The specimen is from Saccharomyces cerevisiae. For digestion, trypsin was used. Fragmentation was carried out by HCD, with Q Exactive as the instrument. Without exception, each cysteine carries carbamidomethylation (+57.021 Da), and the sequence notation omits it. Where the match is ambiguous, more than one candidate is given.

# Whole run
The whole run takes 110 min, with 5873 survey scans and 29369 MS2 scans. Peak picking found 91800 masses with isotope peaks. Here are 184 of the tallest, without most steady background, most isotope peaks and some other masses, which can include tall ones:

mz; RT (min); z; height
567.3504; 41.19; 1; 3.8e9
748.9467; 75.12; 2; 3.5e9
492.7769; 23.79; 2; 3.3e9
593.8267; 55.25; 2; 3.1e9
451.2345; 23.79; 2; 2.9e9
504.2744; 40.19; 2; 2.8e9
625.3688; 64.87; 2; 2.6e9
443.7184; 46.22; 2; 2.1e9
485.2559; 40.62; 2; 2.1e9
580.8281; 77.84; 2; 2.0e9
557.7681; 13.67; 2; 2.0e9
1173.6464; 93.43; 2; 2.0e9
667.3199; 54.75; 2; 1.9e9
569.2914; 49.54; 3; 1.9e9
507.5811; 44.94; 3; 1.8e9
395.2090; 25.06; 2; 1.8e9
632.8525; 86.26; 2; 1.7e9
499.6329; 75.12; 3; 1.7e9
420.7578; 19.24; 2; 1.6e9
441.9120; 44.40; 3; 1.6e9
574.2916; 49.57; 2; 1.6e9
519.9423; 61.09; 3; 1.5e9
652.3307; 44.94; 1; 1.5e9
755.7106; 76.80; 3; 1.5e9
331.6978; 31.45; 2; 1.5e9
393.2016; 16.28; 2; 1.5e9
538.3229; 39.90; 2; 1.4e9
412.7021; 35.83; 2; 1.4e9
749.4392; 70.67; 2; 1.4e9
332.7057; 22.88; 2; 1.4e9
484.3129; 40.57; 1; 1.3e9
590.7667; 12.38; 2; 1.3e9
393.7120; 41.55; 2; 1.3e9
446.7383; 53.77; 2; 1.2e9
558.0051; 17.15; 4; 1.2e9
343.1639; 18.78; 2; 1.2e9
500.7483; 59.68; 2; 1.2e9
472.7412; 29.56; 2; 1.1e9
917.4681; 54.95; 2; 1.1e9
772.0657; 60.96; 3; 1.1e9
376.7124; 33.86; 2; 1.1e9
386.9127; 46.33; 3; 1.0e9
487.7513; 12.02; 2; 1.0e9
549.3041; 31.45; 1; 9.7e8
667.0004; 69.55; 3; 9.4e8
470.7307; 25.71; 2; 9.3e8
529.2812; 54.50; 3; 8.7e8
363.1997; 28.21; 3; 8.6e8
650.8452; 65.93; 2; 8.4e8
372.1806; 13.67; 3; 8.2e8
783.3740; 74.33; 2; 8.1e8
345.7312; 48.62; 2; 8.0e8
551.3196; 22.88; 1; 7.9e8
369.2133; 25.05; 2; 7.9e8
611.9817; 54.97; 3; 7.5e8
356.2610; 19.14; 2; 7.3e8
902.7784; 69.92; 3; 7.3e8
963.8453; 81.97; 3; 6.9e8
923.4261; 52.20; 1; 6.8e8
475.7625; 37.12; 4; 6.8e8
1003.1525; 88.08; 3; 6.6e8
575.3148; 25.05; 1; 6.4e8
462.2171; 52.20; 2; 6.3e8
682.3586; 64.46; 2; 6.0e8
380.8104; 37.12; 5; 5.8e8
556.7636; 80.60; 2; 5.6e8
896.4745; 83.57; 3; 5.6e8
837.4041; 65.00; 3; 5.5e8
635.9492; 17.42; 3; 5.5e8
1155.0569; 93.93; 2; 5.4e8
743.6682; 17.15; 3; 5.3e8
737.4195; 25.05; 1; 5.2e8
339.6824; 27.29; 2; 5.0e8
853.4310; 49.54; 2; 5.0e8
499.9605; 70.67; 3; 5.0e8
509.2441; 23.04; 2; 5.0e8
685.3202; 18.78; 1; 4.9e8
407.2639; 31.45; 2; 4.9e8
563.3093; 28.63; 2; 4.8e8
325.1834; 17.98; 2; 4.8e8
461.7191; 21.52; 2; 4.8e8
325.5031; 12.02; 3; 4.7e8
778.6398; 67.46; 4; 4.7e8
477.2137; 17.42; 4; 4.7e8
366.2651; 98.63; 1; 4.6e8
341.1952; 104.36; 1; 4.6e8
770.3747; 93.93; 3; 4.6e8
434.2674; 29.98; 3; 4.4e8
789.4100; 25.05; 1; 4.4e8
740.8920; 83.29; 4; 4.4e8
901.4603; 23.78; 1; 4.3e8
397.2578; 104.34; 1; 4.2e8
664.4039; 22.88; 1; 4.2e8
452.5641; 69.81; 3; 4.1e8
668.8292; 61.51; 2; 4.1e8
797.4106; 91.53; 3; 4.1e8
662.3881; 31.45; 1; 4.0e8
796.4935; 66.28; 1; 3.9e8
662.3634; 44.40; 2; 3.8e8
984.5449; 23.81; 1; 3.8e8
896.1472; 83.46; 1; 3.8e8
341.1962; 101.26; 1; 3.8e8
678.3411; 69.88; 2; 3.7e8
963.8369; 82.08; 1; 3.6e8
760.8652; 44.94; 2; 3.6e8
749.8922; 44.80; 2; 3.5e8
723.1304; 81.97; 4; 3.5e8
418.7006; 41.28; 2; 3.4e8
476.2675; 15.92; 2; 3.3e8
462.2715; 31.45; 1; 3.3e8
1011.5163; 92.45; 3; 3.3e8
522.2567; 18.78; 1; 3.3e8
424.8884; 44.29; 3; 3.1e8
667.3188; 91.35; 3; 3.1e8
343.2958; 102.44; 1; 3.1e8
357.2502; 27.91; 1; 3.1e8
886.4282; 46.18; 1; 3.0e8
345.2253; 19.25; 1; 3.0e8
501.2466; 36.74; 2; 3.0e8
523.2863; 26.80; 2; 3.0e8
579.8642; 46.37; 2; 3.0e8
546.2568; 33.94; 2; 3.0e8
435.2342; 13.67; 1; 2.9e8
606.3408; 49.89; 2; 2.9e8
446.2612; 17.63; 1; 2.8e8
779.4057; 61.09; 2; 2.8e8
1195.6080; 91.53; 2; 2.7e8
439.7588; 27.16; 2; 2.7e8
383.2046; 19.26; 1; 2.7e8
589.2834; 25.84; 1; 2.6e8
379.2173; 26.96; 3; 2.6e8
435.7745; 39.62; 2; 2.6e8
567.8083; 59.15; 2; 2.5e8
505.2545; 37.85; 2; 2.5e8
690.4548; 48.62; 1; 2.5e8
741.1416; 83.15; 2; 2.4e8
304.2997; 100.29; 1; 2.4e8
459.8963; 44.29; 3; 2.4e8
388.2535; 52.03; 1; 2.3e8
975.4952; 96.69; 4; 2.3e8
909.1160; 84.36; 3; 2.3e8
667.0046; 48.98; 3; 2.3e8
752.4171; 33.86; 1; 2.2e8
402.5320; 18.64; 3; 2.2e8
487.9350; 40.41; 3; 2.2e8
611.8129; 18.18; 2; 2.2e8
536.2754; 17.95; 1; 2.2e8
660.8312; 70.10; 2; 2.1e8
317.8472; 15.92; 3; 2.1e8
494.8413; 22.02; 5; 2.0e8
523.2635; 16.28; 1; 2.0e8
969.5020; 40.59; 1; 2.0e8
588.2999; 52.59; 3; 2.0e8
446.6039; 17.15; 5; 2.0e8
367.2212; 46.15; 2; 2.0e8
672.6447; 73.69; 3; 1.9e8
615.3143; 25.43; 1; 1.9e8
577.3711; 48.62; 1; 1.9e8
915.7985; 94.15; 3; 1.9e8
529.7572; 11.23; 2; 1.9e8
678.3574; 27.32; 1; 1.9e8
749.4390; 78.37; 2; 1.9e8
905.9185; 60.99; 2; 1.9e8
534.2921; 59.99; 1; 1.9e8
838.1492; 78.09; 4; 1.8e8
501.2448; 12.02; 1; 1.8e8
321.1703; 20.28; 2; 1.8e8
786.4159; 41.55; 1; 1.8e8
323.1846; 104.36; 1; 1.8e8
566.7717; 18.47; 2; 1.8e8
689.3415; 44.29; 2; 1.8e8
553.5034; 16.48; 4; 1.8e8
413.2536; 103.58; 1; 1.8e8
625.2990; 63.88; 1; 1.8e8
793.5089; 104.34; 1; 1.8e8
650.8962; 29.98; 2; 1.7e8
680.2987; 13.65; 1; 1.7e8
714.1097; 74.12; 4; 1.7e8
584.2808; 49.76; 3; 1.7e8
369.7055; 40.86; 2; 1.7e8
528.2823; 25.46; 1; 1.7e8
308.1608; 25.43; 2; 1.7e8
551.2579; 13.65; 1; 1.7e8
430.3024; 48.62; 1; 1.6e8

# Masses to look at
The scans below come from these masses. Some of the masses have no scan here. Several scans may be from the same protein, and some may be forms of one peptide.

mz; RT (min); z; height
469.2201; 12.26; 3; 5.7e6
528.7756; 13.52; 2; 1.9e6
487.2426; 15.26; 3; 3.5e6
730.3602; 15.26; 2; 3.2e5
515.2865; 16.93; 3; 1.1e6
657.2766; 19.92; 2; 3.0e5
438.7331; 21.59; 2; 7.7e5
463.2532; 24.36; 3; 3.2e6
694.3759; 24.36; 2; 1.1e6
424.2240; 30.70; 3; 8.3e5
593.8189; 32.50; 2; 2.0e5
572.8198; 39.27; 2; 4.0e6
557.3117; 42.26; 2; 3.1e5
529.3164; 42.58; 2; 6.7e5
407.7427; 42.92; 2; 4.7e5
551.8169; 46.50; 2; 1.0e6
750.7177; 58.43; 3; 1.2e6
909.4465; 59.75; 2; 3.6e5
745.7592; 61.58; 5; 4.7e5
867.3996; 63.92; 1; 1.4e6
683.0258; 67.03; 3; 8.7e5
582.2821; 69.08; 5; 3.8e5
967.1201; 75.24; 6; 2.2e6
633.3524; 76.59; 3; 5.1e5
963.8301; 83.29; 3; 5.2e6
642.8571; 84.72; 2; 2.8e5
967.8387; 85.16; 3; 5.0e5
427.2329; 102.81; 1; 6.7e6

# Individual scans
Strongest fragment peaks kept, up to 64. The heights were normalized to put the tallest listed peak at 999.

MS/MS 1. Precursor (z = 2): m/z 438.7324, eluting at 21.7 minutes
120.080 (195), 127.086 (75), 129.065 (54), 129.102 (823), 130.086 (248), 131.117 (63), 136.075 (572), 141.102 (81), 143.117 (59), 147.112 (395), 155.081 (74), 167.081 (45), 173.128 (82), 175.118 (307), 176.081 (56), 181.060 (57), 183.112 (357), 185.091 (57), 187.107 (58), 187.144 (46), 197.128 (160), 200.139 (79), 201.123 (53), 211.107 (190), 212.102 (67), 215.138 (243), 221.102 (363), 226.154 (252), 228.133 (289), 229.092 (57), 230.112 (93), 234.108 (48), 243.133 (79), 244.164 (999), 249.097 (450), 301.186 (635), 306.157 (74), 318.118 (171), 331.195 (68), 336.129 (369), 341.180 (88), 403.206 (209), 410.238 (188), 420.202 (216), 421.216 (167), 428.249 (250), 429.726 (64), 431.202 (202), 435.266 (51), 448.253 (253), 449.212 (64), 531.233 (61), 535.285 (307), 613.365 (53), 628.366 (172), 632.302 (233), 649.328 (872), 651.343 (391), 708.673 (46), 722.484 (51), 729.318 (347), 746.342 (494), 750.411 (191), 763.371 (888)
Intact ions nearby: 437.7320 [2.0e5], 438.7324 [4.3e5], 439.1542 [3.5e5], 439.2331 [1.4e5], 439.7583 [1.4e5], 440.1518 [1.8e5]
Assignment: LNNSFGPK (confidence 99%)
Protein: Membrane-anchored lipid-binding protein YSP2 (YSP2, Q06681)
Peak assignments:
imm(F)	120.080
int. GP-CO	127.086
y1-H2O	129.102
y1-NH3	130.086
y1	147.112
int. GP	155.081
a2	200.139
b2-NH3	211.107
y2-H2O	226.154
b2	228.133
int. NN	229.092
y2	244.164
y3	301.186
precursor-H2O++	429.726
y4	448.253
y5	535.285
y6-NH3	632.302
y6	649.328
y7-NH3	746.342
y7	763.371

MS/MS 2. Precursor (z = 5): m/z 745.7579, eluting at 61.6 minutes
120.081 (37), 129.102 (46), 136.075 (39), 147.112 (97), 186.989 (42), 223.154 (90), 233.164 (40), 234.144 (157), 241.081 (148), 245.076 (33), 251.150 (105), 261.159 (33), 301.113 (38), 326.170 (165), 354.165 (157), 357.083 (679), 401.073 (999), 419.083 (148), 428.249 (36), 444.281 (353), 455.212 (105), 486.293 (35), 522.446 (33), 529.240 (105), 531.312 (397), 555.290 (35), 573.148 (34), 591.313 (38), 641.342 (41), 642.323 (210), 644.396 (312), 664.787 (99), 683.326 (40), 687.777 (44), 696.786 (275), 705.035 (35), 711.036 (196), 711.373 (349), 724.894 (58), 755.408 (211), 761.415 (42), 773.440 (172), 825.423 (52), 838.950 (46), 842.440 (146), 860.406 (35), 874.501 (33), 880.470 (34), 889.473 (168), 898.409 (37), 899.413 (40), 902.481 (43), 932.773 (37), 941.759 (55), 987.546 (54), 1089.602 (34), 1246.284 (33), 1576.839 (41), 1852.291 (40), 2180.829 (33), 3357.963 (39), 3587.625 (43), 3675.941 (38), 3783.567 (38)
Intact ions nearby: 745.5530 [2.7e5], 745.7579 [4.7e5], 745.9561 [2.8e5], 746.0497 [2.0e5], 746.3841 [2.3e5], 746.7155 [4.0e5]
Assignment: HLDYLLSPTSGPASDKHTQVEEGDDEEELSPLSK isolated at M+1 (confidence 90%)
Protein: Membrane-anchored lipid-binding protein YSP2 (YSP2, Q06681)
Peak assignments:
y1-H2O	129.102
imm(Y)	136.075
y1	147.112
a2	223.154
y2	234.144
b2	251.150
y4	444.281
b4	529.240
y5	531.312
b5	642.323
y6	644.396
b6	755.408
y7	773.440
b7	842.440
b25+++	898.409
y8	902.481

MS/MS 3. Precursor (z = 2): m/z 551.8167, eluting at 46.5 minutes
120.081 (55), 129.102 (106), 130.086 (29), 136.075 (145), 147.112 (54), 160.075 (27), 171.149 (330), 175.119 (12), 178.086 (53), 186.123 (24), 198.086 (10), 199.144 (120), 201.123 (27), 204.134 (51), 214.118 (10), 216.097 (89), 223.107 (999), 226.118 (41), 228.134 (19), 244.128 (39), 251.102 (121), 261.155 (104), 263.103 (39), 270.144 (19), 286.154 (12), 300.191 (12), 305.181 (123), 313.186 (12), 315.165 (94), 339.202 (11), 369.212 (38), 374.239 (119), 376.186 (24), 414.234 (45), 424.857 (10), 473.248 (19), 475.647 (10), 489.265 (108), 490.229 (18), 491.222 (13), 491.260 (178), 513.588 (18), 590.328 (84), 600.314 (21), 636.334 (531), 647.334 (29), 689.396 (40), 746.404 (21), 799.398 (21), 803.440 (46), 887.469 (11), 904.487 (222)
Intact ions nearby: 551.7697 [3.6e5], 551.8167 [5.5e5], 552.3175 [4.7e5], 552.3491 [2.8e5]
Assignment: VVTNVVWTGK (confidence 99%)
Protein: Membrane-anchored lipid-binding protein YSP2 (YSP2, Q06681)
Peak assignments:
y1-H2O	129.102
y1-NH3	130.086
y1	147.112
a2	171.149
y2-H2O	186.123
b2	199.144
y2	204.134
b3	300.191
y3	305.181
int. NVV	313.186
int. VTN	315.165
b4	414.234
y4-H2O	473.248
y4	491.260
y5	590.328
y6	689.396
y7	803.440
y8	904.487

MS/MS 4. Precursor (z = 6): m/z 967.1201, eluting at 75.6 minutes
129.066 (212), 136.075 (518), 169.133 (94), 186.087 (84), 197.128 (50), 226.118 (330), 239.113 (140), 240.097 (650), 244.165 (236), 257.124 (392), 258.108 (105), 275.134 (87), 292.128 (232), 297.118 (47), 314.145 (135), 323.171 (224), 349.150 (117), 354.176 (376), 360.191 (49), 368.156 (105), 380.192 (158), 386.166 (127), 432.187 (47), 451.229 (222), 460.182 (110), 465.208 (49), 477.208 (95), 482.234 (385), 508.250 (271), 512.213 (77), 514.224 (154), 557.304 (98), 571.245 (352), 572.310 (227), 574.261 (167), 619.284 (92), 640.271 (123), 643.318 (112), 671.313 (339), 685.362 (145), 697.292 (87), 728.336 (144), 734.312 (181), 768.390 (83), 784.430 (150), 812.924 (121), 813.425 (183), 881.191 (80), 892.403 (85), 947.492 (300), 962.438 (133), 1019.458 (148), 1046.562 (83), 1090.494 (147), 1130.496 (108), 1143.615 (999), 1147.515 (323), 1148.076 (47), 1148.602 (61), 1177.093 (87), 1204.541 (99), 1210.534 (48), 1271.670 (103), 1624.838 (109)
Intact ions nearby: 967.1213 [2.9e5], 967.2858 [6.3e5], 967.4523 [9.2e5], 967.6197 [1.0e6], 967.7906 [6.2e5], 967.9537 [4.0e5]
Assignment: no confident match

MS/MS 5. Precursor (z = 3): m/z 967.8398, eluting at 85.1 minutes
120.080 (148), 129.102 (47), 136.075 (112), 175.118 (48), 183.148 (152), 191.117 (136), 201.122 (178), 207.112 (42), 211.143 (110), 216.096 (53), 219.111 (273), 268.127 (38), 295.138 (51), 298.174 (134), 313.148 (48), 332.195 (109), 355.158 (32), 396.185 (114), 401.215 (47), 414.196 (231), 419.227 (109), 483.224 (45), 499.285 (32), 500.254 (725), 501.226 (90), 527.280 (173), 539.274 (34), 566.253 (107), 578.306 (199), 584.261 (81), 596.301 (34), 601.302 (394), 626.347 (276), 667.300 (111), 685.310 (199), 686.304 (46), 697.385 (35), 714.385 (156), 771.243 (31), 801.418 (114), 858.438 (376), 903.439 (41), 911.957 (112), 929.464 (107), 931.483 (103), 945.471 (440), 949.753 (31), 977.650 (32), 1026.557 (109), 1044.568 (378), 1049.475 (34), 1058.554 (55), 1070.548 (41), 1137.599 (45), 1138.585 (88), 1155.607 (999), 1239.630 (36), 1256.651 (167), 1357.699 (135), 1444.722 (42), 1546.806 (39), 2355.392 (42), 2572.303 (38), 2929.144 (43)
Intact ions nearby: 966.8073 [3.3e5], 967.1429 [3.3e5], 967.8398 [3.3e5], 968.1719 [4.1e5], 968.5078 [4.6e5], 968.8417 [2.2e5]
Assignment: AFLSPSTQLVPTNTSTTPLSGSLTPNNR (confidence 98%)
Protein: Membrane-anchored lipid-binding protein YSP2 (YSP2, Q06681)
Peak assignments:
imm(F)	120.080
y1	175.118
int. PL-CO	183.148
a2	191.117
int. LS	201.122
int. PL	211.143
int. TN	216.096
b2	219.111
int. PTN-H2O	295.138
int. LSP	298.174
int. PTN	313.148
b3	332.195
y7++	401.215
int. PSTQ	414.196
b4	419.227
y4-NH3	483.224
y4	500.254
int. PTNTS	501.226
int. PSTQL	527.280
y11++	578.306
y5	601.302
int. PSTQLV	626.347
y6	714.385
y7	801.418
y8	858.438
y18++	929.464
y9	945.471
b10-H2O	1026.557
b10	1044.568
y10	1058.554
y11-H2O	1137.599
y11-NH3	1138.585
y11	1155.607
y12-NH3	1239.630
y12	1256.651
y13	1357.699
y14	1444.722

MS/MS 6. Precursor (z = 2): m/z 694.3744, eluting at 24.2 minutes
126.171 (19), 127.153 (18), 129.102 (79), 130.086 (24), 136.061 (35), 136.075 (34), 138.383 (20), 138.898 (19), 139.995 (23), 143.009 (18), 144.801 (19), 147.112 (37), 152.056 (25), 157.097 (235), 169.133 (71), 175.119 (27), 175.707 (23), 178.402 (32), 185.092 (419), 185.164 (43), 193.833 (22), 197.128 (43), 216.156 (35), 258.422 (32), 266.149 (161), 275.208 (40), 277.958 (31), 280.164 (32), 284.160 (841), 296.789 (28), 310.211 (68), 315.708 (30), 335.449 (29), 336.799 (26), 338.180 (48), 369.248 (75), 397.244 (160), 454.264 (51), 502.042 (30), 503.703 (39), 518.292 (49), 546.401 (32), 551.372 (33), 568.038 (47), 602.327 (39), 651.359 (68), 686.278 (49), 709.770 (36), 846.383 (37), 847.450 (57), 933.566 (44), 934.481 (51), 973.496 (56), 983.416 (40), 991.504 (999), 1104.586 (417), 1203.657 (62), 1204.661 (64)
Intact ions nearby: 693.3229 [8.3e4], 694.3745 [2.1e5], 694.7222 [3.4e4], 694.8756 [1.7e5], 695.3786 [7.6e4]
Assignment: SPVIGSSLENEKK (confidence 99%)
Protein: Purine-cytosine permease FCY2 (FCY2, P17064)
Peak assignments:
y1-H2O	129.102
y1-NH3	130.086
y1	147.112
a2	157.097
int. PV-CO	169.133
b2	185.092
int. PV	197.128
b3-H2O	266.149
y2	275.208
b3	284.160
int. PVI	310.211
a4	369.248
b4	397.244
b5	454.264
y4	518.292
y11++	602.327
y7	847.450
y8	934.481
y9-H2O	973.496
y9	991.504
y10	1104.586
y11	1203.657
y11 isotope	1204.661

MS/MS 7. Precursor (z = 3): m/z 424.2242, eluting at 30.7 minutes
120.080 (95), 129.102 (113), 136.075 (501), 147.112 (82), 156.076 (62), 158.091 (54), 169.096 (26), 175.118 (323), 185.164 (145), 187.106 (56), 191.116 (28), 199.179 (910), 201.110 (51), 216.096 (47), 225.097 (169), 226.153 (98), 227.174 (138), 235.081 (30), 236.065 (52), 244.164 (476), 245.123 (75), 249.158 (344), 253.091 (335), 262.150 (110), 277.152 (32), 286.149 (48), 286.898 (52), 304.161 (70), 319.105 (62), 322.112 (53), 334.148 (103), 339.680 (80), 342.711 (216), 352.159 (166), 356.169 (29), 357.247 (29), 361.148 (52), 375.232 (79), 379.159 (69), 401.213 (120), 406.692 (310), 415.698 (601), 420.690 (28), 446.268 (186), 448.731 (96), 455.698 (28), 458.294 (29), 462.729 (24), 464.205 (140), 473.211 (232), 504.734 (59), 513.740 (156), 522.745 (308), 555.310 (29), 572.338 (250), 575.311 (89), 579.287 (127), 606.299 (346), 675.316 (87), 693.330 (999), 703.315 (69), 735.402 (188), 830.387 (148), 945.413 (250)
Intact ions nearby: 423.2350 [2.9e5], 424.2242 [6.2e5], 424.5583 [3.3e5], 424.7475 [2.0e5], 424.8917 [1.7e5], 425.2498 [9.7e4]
Assignment: LIVDHSCALSR (confidence 99%)
Protein: Membrane-anchored lipid-binding protein YSP2 (YSP2, Q06681)
Peak assignments:
y1-NH3	158.091
y1	175.118
a2	199.179
int. HS	225.097
b2	227.174
y2-NH3	245.123
int. DH	253.091
y2	262.150
int. SCA	319.105
int. VDH	352.159
y3	375.232
y7-H2O++	406.692
y7++	415.698
y4	446.268
y8-H2O++	464.205
y8++	473.211
y9-H2O++	513.740
y9++	522.745
y10++	579.287
y5	606.299
y6-H2O	675.316
y6	693.330
y7	830.387
y8	945.413

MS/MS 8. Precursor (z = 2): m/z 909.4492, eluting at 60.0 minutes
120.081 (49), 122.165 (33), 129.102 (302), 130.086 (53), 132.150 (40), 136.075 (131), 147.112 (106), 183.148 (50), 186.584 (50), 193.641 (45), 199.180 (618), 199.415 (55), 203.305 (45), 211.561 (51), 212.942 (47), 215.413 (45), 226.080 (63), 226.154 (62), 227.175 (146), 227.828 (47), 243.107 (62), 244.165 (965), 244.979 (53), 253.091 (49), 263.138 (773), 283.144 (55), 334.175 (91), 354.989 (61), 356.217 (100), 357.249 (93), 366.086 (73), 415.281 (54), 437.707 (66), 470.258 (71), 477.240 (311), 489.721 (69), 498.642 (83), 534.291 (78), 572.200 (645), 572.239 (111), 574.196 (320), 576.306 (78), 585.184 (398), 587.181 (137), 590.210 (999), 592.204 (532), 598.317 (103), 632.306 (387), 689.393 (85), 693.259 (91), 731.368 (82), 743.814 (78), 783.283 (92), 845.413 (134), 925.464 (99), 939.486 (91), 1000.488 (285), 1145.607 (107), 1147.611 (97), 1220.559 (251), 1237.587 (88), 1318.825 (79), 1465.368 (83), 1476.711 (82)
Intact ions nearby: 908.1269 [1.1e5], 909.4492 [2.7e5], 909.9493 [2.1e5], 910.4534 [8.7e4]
Assignment: IIENQNNFNVCDIPK (confidence 99%)
Protein: Membrane-anchored lipid-binding protein YSP2 (YSP2, Q06681)
Peak assignments:
imm(F)	120.081
y1-H2O	129.102
y1-NH3	130.086
y1	147.112
a2	199.180
y2-H2O	226.154
b2	227.175
y2	244.165
b3	356.217
y3	357.249
b4	470.258
b5	598.317
y5	632.306
y6	731.368
y7	845.413
y10	1220.559

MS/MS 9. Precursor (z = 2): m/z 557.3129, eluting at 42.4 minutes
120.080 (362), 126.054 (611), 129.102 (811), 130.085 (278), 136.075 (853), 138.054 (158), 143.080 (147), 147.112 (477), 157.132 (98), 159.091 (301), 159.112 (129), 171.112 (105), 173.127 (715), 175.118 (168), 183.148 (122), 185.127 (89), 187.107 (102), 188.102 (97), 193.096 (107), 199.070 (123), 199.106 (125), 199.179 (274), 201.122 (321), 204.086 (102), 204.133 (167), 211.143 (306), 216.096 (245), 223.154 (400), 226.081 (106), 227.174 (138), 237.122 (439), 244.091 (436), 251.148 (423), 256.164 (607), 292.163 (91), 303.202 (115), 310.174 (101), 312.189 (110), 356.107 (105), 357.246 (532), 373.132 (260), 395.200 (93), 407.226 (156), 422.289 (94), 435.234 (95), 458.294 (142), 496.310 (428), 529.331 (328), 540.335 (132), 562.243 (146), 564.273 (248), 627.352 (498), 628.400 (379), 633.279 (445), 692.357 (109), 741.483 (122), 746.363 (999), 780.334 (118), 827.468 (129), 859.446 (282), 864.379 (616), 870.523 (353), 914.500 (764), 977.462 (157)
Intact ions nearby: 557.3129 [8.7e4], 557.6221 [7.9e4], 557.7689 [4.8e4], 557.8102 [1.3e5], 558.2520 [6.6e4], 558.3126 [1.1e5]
Assignment: NEEIVATPIK (confidence 99%)
Protein: Zinc-regulated transporter 2 (ZRT2, Q12436)
Peak assignments:
y1-H2O	129.102
y1-NH3	130.085
y1	147.112
a2	216.096
b2-H2O	226.081
b2	244.091
y5-H2O++	256.164
int. TPI	312.189
b3-NH3	356.107
y3	357.246
b3	373.132
y4	458.294
y5	529.331
y6	628.400
y7	741.483
y8	870.523

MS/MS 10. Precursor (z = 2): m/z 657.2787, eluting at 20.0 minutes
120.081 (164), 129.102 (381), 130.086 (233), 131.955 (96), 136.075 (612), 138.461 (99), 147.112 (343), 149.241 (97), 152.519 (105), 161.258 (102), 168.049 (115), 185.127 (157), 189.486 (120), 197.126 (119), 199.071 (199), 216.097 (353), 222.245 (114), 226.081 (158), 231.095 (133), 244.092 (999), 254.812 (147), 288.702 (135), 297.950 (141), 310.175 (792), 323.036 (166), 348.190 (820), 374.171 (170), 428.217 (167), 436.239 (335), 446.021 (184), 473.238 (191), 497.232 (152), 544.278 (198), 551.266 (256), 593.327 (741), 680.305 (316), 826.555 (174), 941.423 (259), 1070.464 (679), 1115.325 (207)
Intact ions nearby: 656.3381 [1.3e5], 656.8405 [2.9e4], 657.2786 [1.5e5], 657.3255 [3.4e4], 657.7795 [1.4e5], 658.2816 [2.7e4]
Assignment: NEENFEDTSTK (confidence 99%)
Protein: Membrane-anchored lipid-binding protein YSP2 (YSP2, Q06681)
Peak assignments:
imm(F)	120.081
y1-H2O	129.102
y1-NH3	130.086
y1	147.112
a2	216.097
b2-H2O	226.081
b2	244.092
y4	436.239
y5	551.266
y6	680.305
y8	941.423
y9	1070.464

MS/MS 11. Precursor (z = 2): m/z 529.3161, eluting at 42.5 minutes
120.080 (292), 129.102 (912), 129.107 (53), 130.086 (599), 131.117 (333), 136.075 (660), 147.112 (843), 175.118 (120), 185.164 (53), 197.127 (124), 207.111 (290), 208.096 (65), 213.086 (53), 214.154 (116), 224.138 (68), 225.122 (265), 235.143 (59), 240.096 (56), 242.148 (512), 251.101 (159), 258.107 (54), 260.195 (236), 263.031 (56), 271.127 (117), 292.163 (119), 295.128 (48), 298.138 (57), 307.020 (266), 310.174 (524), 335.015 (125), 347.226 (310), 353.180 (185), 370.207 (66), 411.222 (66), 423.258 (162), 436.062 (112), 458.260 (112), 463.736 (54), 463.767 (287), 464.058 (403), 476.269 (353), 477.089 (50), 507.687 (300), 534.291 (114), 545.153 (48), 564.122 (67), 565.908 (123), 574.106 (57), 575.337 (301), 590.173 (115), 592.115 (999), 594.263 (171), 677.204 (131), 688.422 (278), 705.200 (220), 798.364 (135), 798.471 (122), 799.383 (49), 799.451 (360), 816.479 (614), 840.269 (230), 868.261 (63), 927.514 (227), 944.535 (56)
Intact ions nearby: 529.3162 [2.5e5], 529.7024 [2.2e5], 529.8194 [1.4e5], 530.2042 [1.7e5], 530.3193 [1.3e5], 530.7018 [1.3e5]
Assignment: IQQLVESIK (confidence 99%)
Protein: Membrane-anchored lipid-binding protein YSP2 (YSP2, Q06681)
Peak assignments:
y1-H2O	129.102
y1-NH3	130.086
y1	147.112
a2	214.154
b2-H2O	224.138
b2-NH3	225.122
b2	242.148
y2	260.195
y3	347.226
b3-NH3	353.180
b3	370.207
y4-H2O	458.260
y8-H2O++	463.767
y4	476.269
y5	575.337
y6	688.422
y7-H2O	798.471
y7-NH3	799.451
y7	816.479
y8-NH3	927.514
y8	944.535

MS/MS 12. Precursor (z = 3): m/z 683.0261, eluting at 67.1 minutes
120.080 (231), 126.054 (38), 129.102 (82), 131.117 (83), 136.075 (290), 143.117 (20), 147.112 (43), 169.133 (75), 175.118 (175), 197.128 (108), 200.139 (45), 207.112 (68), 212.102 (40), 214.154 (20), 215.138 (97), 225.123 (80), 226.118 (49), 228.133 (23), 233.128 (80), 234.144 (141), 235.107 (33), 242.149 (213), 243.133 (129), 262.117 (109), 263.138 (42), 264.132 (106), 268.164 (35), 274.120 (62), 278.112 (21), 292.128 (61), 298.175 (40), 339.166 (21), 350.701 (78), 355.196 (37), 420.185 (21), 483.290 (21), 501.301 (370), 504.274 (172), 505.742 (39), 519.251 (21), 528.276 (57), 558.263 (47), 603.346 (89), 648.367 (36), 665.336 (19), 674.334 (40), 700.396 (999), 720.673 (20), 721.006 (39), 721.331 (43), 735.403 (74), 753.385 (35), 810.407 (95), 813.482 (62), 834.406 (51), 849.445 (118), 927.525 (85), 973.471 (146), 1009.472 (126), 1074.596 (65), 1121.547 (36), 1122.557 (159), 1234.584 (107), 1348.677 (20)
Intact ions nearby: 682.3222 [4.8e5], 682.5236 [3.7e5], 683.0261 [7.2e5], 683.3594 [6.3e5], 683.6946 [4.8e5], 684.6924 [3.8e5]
Assignment: KPNTSPQGYFNIPVTIDR (confidence 99%)
Protein: Membrane-anchored lipid-binding protein YSP2 (YSP2, Q06681)
Peak assignments:
imm(F)	120.080
imm(Y)	136.075
int. PV-CO	169.133
y1	175.118
int. PV	197.128
int. NI-CO	200.139
int. PN	212.102
int. TI	215.138
int. PQ	226.118
int. NI	228.133
int. FN	262.117
int. PVT	298.175
y6++	350.701
y4	504.274
b5	528.276
y5	603.346
b12-H2O++	665.336
b12++	674.334
y6	700.396
b7	753.385
b8	810.407
y7	813.482
y8	927.525
b9	973.471
y9	1074.596
b11	1234.584

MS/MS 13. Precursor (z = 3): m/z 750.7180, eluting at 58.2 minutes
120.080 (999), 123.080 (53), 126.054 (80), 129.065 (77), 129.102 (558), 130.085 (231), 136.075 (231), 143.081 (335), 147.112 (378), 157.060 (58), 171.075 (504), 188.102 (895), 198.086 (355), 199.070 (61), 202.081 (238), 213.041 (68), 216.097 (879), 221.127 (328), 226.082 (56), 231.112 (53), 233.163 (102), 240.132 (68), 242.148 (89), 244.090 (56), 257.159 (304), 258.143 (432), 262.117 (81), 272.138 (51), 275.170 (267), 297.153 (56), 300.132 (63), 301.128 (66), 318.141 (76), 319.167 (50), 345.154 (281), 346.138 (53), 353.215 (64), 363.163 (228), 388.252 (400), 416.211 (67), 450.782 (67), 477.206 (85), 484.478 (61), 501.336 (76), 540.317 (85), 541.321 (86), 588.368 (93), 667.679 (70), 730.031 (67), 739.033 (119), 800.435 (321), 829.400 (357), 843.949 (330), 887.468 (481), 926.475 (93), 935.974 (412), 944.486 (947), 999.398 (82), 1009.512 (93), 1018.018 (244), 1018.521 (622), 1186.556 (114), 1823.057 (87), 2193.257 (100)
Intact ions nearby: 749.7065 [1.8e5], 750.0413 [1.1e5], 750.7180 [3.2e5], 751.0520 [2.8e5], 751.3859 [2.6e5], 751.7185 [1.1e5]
Assignment: NTFNSSSSENERPVLSILQK (confidence 99%)
Protein: Membrane-anchored lipid-binding protein YSP2 (YSP2, Q06681)
Peak assignments:
imm(F)	120.080
y1-H2O	129.102
y1-NH3	130.085
y1	147.112
a2	188.102
b2-H2O	198.086
b2-NH3	199.070
int. NS	202.081
b2	216.097
int. EN-H2O	226.082
int. LQ	242.148
int. EN	244.090
y2-H2O	257.159
y2-NH3	258.143
int. FN	262.117
y2	275.170
b3-H2O	345.154
b3-NH3	346.138
b3	363.163
y3	388.252
b4	477.206
y4	501.336
y5	588.368
y14++	800.435
y15++	843.949
y16++	887.468
y17-NH3++	935.974
y17++	944.486
y18-NH3++	1009.512
y18++	1018.018

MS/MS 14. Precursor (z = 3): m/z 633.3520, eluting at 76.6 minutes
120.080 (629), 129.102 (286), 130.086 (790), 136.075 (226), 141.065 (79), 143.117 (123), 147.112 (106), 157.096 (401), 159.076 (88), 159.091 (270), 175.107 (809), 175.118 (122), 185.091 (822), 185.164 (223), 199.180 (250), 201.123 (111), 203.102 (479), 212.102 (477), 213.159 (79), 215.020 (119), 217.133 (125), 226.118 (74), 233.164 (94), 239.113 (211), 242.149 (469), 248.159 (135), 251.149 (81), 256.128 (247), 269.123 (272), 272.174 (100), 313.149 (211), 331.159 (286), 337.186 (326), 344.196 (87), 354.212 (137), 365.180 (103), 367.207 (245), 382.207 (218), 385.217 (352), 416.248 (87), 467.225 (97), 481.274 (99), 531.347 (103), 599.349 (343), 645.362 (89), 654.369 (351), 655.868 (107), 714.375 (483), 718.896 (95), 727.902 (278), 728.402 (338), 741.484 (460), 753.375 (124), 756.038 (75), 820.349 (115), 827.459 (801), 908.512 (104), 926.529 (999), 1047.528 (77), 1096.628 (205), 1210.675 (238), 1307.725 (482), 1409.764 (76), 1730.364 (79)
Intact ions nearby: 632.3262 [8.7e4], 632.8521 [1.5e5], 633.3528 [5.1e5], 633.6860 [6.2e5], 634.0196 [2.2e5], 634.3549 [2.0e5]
Assignment: TTAGIFPNGIVIDTLHTK (confidence 99%)
Protein: Membrane-anchored lipid-binding protein YSP2 (YSP2, Q06681)
Peak assignments:
imm(F)	120.080
y1-H2O	129.102
y1-NH3	130.086
y1	147.112
a2	175.107
b2-H2O	185.091
int. IV-CO	185.164
b2	203.102
int. PN	212.102
int. IV	213.159
int. HT	239.113
int. AGI	242.149
y2	248.159
int. LH	251.149
b3-H2O	256.128
int. PNG	269.123
b4-H2O	313.149
b4	331.159
y3-H2O	367.207
int. PNGI	382.207
y3	385.217
int. DTLH	467.225
y4-NH3	481.274
y5	599.349
y12-H2O++	645.362
y12++	654.369
y6	714.375
y13-H2O++	718.896
y13++	727.902
y13++ isotope	728.402
y7	827.459
y8-H2O	908.512
y8	926.529
y10	1096.628
y11	1210.675
y12	1307.725

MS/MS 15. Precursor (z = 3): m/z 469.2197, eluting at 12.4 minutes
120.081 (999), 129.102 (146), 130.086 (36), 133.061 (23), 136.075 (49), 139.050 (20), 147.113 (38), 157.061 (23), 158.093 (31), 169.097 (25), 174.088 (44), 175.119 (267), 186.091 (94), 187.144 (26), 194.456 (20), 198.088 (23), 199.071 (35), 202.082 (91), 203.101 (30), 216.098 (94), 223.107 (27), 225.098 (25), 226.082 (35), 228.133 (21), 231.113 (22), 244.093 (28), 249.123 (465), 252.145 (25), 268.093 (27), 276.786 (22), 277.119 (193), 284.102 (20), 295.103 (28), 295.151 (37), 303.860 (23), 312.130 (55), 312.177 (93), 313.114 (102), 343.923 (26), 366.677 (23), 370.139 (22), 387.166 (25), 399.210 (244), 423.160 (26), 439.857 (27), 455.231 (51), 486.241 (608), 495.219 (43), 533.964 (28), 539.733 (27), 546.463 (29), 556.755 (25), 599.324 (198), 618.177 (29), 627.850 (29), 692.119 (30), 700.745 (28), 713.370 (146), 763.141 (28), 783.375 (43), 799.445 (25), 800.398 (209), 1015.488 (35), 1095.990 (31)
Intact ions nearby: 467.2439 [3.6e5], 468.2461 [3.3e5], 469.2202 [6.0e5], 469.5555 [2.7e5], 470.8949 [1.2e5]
Assignment: FENSQSNLSSHR (confidence 99%)
Protein: Membrane-anchored lipid-binding protein YSP2 (YSP2, Q06681)
Peak assignments:
imm(F)	120.081
y1-NH3	158.093
int. NS-CO	174.088
y1	175.119
int. SQ-H2O	198.088
int. NS	202.082
int. SQ	216.098
int. SH	225.098
int. EN-H2O	226.082
int. NL	228.133
int. EN	244.093
a2	249.123
b2	277.119
y2-NH3	295.151
int. SSH	312.130
y2	312.177
y3	399.210
y4	486.241
y10-NH3++	556.755
y5	599.324
y6	713.370
y7-NH3	783.375
y7	800.398
y9	1015.488

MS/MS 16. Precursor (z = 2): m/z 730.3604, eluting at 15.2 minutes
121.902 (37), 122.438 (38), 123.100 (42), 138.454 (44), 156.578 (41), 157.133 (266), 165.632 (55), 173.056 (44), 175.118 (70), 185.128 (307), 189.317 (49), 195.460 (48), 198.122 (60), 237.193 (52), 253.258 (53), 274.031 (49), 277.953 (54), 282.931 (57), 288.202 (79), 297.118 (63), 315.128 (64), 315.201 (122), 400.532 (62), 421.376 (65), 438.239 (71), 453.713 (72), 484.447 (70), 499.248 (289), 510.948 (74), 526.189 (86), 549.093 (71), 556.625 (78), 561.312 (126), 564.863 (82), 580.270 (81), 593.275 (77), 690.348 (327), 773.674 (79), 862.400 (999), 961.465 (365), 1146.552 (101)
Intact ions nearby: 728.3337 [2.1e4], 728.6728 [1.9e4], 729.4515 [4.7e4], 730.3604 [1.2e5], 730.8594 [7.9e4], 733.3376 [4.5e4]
Assignment: ALENAVGDEGNSKR (confidence 99%)
Protein: Membrane-anchored lipid-binding protein YSP2 (YSP2, Q06681)
Peak assignments:
a2	157.133
int. GD	173.056
y1	175.118
b2	185.128
int. ENA-H2O	297.118
int. ENA	315.128
b5	499.248
y5	561.312
y6	690.348
y8	862.400
y9	961.465
y11	1146.552

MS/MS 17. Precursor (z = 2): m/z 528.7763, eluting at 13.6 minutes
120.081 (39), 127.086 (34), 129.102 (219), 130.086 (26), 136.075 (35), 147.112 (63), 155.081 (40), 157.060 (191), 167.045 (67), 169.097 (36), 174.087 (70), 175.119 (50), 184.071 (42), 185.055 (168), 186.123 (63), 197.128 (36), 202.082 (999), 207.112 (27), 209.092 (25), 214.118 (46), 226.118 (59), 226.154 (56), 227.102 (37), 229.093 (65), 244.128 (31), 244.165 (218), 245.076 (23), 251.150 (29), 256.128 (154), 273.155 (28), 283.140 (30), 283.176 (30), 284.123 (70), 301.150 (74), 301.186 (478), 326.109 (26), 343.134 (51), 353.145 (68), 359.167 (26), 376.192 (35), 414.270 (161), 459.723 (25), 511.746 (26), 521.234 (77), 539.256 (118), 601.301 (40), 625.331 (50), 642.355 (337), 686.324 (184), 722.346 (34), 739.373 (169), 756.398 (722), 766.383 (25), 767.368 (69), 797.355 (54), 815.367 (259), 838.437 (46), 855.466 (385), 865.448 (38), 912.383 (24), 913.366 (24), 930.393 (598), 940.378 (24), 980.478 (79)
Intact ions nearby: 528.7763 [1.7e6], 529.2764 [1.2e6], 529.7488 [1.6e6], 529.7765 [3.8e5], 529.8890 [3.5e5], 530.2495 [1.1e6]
Assignment: SNVNNNLGPK (confidence 99%)
Protein: Membrane-anchored lipid-binding protein YSP2 (YSP2, Q06681)
Peak assignments:
int. GP-CO	127.086
y1-H2O	129.102
y1-NH3	130.086
y1	147.112
int. GP	155.081
a2	174.087
b2-H2O	184.071
b2-NH3	185.055
int. NV-CO	186.123
b2	202.082
int. NV	214.118
y2-H2O	226.154
int. NN	229.093
y2	244.165
a3	273.155
b3-H2O	283.140
y3-H2O	283.176
b3-NH3	284.123
b3	301.150
y3	301.186
int. NNN	343.134
y4	414.270
y6-NH3	625.331
y6	642.355
y7-NH3	739.373
y7	756.398
y8-NH3	838.437
y8	855.466

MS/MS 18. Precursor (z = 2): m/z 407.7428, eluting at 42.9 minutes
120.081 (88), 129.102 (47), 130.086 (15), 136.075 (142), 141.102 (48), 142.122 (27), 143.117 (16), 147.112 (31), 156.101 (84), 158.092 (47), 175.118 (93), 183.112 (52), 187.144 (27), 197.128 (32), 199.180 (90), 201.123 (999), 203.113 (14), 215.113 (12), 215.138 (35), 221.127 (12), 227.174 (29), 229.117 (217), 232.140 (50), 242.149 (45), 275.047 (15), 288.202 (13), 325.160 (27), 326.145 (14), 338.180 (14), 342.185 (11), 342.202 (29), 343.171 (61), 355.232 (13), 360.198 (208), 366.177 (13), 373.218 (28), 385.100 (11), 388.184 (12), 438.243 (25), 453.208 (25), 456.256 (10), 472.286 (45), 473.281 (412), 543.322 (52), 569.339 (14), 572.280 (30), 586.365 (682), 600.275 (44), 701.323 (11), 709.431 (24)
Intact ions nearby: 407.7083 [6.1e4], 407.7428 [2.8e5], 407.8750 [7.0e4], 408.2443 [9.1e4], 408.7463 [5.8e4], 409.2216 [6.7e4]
Assignment: DILLQGR (confidence 98%)
Protein: Membrane-anchored lipid-binding protein YSP2 (YSP2, Q06681) (or a close relative)
Peak assignments:
y1-NH3	158.092
y1	175.118
int. IL-CO	199.180
a2	201.123
y2-NH3	215.113
int. IL	227.174
b2	229.117
y2	232.140
int. LQ	242.149
y3-H2O	342.185
b3	342.202
y3-NH3	343.171
int. LLQ	355.232
y3	360.198
y4-NH3	456.256
y4	473.281
y5-NH3	569.339
y5	586.365

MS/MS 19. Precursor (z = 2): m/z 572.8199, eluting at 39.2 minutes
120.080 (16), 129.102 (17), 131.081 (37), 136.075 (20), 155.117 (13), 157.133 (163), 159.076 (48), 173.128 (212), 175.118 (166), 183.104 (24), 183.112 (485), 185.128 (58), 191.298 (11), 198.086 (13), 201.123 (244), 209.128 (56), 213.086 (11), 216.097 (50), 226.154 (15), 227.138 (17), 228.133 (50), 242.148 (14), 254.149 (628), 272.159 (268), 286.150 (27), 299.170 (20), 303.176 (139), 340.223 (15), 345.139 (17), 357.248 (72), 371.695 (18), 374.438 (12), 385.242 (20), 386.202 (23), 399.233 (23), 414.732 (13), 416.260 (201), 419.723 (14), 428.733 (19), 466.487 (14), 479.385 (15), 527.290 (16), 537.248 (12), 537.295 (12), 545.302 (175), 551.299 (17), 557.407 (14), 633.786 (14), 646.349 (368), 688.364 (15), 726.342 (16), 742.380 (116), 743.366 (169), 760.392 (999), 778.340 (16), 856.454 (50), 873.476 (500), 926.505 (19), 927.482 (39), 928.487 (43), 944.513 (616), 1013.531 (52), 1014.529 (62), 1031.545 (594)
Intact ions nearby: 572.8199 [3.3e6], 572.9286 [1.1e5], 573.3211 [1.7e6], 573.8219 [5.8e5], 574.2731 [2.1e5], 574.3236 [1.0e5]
Assignment: ISALNTEIQR (confidence 99%)
Protein: Membrane-anchored lipid-binding protein YSP2 (YSP2, Q06681)
Peak assignments:
int. SA-CO	131.081
int. AL-CO	157.133
int. SA	159.076
a2	173.128
y1	175.118
b2-H2O	183.112
int. AL	185.128
int. NT-H2O	198.086
b2	201.123
int. NT	216.097
int. LN	228.133
int. IQ	242.148
b3-H2O	254.149
b3	272.159
y2-NH3	286.150
int. ALN	299.170
y2	303.176
int. NTE	345.139
a4	357.248
y6-H2O++	371.695
b4	385.242
int. SALN	386.202
y3-NH3	399.233
y3	416.260
y7-NH3++	428.733
y4-H2O	527.290
y4	545.302
y5	646.349
y6-H2O	742.380
y6-NH3	743.366
y6	760.392
y7-NH3	856.454
y7	873.476
y8-H2O	926.505
y8-NH3	927.482
y8-NH3 isotope	928.487
y8	944.513
y9-H2O	1013.531
y9-H2O isotope	1014.529
y9	1031.545

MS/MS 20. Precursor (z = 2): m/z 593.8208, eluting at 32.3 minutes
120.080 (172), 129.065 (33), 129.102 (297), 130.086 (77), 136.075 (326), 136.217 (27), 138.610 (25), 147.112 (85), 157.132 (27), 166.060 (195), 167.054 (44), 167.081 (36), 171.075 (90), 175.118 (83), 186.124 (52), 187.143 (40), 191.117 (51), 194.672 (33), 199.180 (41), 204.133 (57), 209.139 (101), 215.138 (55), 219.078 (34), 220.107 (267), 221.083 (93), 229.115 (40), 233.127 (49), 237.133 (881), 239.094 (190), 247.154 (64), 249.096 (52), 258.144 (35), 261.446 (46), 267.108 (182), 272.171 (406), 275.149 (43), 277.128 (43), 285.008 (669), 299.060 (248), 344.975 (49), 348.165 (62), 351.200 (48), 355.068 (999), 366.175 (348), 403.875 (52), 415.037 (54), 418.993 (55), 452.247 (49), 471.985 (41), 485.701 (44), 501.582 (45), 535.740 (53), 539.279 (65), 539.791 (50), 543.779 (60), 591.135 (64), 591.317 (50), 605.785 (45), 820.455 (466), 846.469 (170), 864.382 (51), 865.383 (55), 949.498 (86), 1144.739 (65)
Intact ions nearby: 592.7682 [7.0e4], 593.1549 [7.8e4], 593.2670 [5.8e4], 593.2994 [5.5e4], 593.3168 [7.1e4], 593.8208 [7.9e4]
Assignment: VHEPAISTFGK isolated at M+1 (confidence 99%)
Protein: Membrane-anchored lipid-binding protein YSP2 (YSP2, Q06681)
Peak assignments:
imm(F)	120.080
y1-H2O	129.102
y1-NH3	130.086
y1	147.112
y2-H2O	186.124
y2	204.133
a2	209.139
b2	237.133
b3-H2O	348.165
y3	351.200
b3	366.175
y4	452.247
y5	539.279
y10++	543.779
y8	820.455
y9	949.498

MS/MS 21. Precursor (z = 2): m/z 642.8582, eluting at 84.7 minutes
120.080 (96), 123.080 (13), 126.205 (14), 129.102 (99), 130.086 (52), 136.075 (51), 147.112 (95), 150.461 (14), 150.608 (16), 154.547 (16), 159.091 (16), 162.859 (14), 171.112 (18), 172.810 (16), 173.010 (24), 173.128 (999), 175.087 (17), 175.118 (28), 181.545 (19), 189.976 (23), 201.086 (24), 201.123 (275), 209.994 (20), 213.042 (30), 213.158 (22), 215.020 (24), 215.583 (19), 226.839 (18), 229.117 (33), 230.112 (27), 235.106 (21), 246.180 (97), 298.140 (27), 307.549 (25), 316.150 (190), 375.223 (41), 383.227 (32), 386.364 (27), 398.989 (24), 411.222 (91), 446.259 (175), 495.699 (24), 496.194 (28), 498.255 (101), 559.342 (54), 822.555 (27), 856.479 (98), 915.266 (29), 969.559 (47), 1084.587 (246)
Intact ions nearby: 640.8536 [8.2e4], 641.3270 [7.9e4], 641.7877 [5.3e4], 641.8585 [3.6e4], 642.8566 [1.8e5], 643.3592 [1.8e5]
Assignment: no confident match

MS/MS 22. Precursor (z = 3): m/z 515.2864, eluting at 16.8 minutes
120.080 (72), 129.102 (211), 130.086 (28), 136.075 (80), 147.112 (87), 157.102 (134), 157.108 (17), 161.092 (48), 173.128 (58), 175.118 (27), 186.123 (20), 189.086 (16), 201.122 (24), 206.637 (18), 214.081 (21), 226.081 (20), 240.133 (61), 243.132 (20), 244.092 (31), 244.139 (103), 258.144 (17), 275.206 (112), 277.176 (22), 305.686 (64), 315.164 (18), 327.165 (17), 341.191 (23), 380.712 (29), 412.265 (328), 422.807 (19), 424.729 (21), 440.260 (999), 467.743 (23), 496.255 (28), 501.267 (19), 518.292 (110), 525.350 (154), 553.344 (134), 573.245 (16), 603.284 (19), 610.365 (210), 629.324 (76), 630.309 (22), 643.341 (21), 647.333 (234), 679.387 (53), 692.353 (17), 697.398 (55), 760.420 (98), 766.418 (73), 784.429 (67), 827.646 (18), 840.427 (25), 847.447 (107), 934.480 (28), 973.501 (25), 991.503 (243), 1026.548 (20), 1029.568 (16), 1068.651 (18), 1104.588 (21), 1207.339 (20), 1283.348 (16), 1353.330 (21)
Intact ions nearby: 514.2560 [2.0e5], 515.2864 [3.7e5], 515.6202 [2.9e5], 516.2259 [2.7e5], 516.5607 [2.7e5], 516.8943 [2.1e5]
Against scan 6, the neutral mass is about 156.10 Da heavier. Shared peaks include scan 6's y1, y2, y4, y7, y8, y9 and y10. Shifted by that mass: that scan's b2 to 341.191 (b3 here), b3 to 440.260 (b4 here), b4 to 553.344 (b5 here), b5 to 610.365 (b6 here).
Assignment: RSPVIGSSLENEKK (confidence 99%)
Protein: Purine-cytosine permease FCY2 (FCY2, P17064)
Peak assignments:
y1-H2O	129.102
y1-NH3	130.086
y1	147.112
int. SL-CO	173.128
int. SL	201.122
int. EN-H2O	226.081
int. EK-H2O	240.133
int. LE	243.132
int. EN	244.092
b2	244.139
int. EK	258.144
y2	275.206
b5++	277.176
b6++	305.686
y5-H2O++	315.164
b3	341.191
y6++	380.712
a4	412.265
b4	440.260
y8++	467.743
y9++	496.255
y4-NH3	501.267
y4	518.292
a5	525.350
b5	553.344
b6	610.365
y5-H2O	629.324
y5-NH3	630.309
y5	647.333
b7-H2O	679.387
b7	697.398
y6	760.420
b8-H2O	766.418
b8	784.429
y7	847.447
y8	934.480
y9	991.503
b10	1026.548
y10	1104.588

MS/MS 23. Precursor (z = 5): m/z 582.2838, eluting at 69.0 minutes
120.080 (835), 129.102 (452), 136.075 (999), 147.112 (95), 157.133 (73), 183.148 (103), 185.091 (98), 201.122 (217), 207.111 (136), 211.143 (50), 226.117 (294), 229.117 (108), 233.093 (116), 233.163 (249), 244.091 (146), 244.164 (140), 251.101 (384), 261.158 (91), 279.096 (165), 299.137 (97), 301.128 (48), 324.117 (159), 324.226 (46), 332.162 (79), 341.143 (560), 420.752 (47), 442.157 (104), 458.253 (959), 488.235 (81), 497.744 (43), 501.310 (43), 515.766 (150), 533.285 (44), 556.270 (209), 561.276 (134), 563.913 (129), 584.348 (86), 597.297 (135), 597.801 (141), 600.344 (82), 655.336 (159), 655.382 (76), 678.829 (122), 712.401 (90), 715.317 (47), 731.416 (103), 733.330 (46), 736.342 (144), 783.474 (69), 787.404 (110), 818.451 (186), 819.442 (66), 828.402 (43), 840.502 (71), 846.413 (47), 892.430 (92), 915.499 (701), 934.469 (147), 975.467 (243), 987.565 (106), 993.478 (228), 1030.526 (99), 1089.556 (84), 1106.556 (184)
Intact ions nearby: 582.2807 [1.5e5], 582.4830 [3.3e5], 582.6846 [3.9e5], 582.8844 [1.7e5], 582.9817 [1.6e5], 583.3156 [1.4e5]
Assignment: not identified

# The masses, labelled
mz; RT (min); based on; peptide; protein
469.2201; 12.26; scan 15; FENSQSNLSSHR; YSP2
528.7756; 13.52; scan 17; SNVNNNLGPK; YSP2
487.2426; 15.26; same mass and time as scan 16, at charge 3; ALENAVGDEGNSKR; YSP2
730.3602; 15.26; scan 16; ALENAVGDEGNSKR; YSP2
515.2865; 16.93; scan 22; RSPVIGSSLENEKK; FCY2
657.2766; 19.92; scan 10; NEENFEDTSTK; YSP2
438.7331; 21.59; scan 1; LNNSFGPK; YSP2
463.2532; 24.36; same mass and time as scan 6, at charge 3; SPVIGSSLENEKK; FCY2
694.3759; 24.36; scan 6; SPVIGSSLENEKK; FCY2
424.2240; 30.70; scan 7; LIVDHSCALSR; YSP2
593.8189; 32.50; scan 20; VHEPAISTFGK isolated at M+1; YSP2
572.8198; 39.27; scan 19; ISALNTEIQR; YSP2
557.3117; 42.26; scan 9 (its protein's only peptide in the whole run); NEEIVATPIK; ZRT2 (rests on one peptide)
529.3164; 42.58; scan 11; IQQLVESIK; YSP2
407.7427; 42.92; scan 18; DILLQGR; YSP2 (or a close relative)
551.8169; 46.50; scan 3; VVTNVVWTGK; YSP2
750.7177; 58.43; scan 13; NTFNSSSSENERPVLSILQK; YSP2
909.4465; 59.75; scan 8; IIENQNNFNVCDIPK; YSP2
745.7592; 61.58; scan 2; HLDYLLSPTSGPASDKHTQVEEGDDEEELSPLSK isolated at M+1; YSP2
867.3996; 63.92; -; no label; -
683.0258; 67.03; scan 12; KPNTSPQGYFNIPVTIDR; YSP2
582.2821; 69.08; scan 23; no label; -
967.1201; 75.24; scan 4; no label; -
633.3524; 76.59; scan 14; TTAGIFPNGIVIDTLHTK; YSP2
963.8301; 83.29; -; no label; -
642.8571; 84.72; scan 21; no label; -
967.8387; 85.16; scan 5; AFLSPSTQLVPTNTSTTPLSGSLTPNNR; YSP2
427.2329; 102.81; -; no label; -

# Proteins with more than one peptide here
- Scans 1, 2, 3, 5, 7, 8, 10, 11, 12, 13, 14, 15, 16, 17, 18, 19 and 20: 17 peptides of Membrane-anchored lipid-binding protein YSP2 (YSP2, Q06681). These scans cover residues 153-170, 182-201, 252-261, 330-391, 423-433, 476-485, 502-513, 524-537, 664-681, 716-733, 1091-1105, 1119-1126, 1182-1191, 1253-1263 and 1404-1412 of its 1438 residues. 1 of the peptides could also come from a close relative.
- Scans 6 and 22: 2 peptides of Purine-cytosine permease FCY2 (FCY2, P17064). These scans cover residues 17-30 of its 533 residues.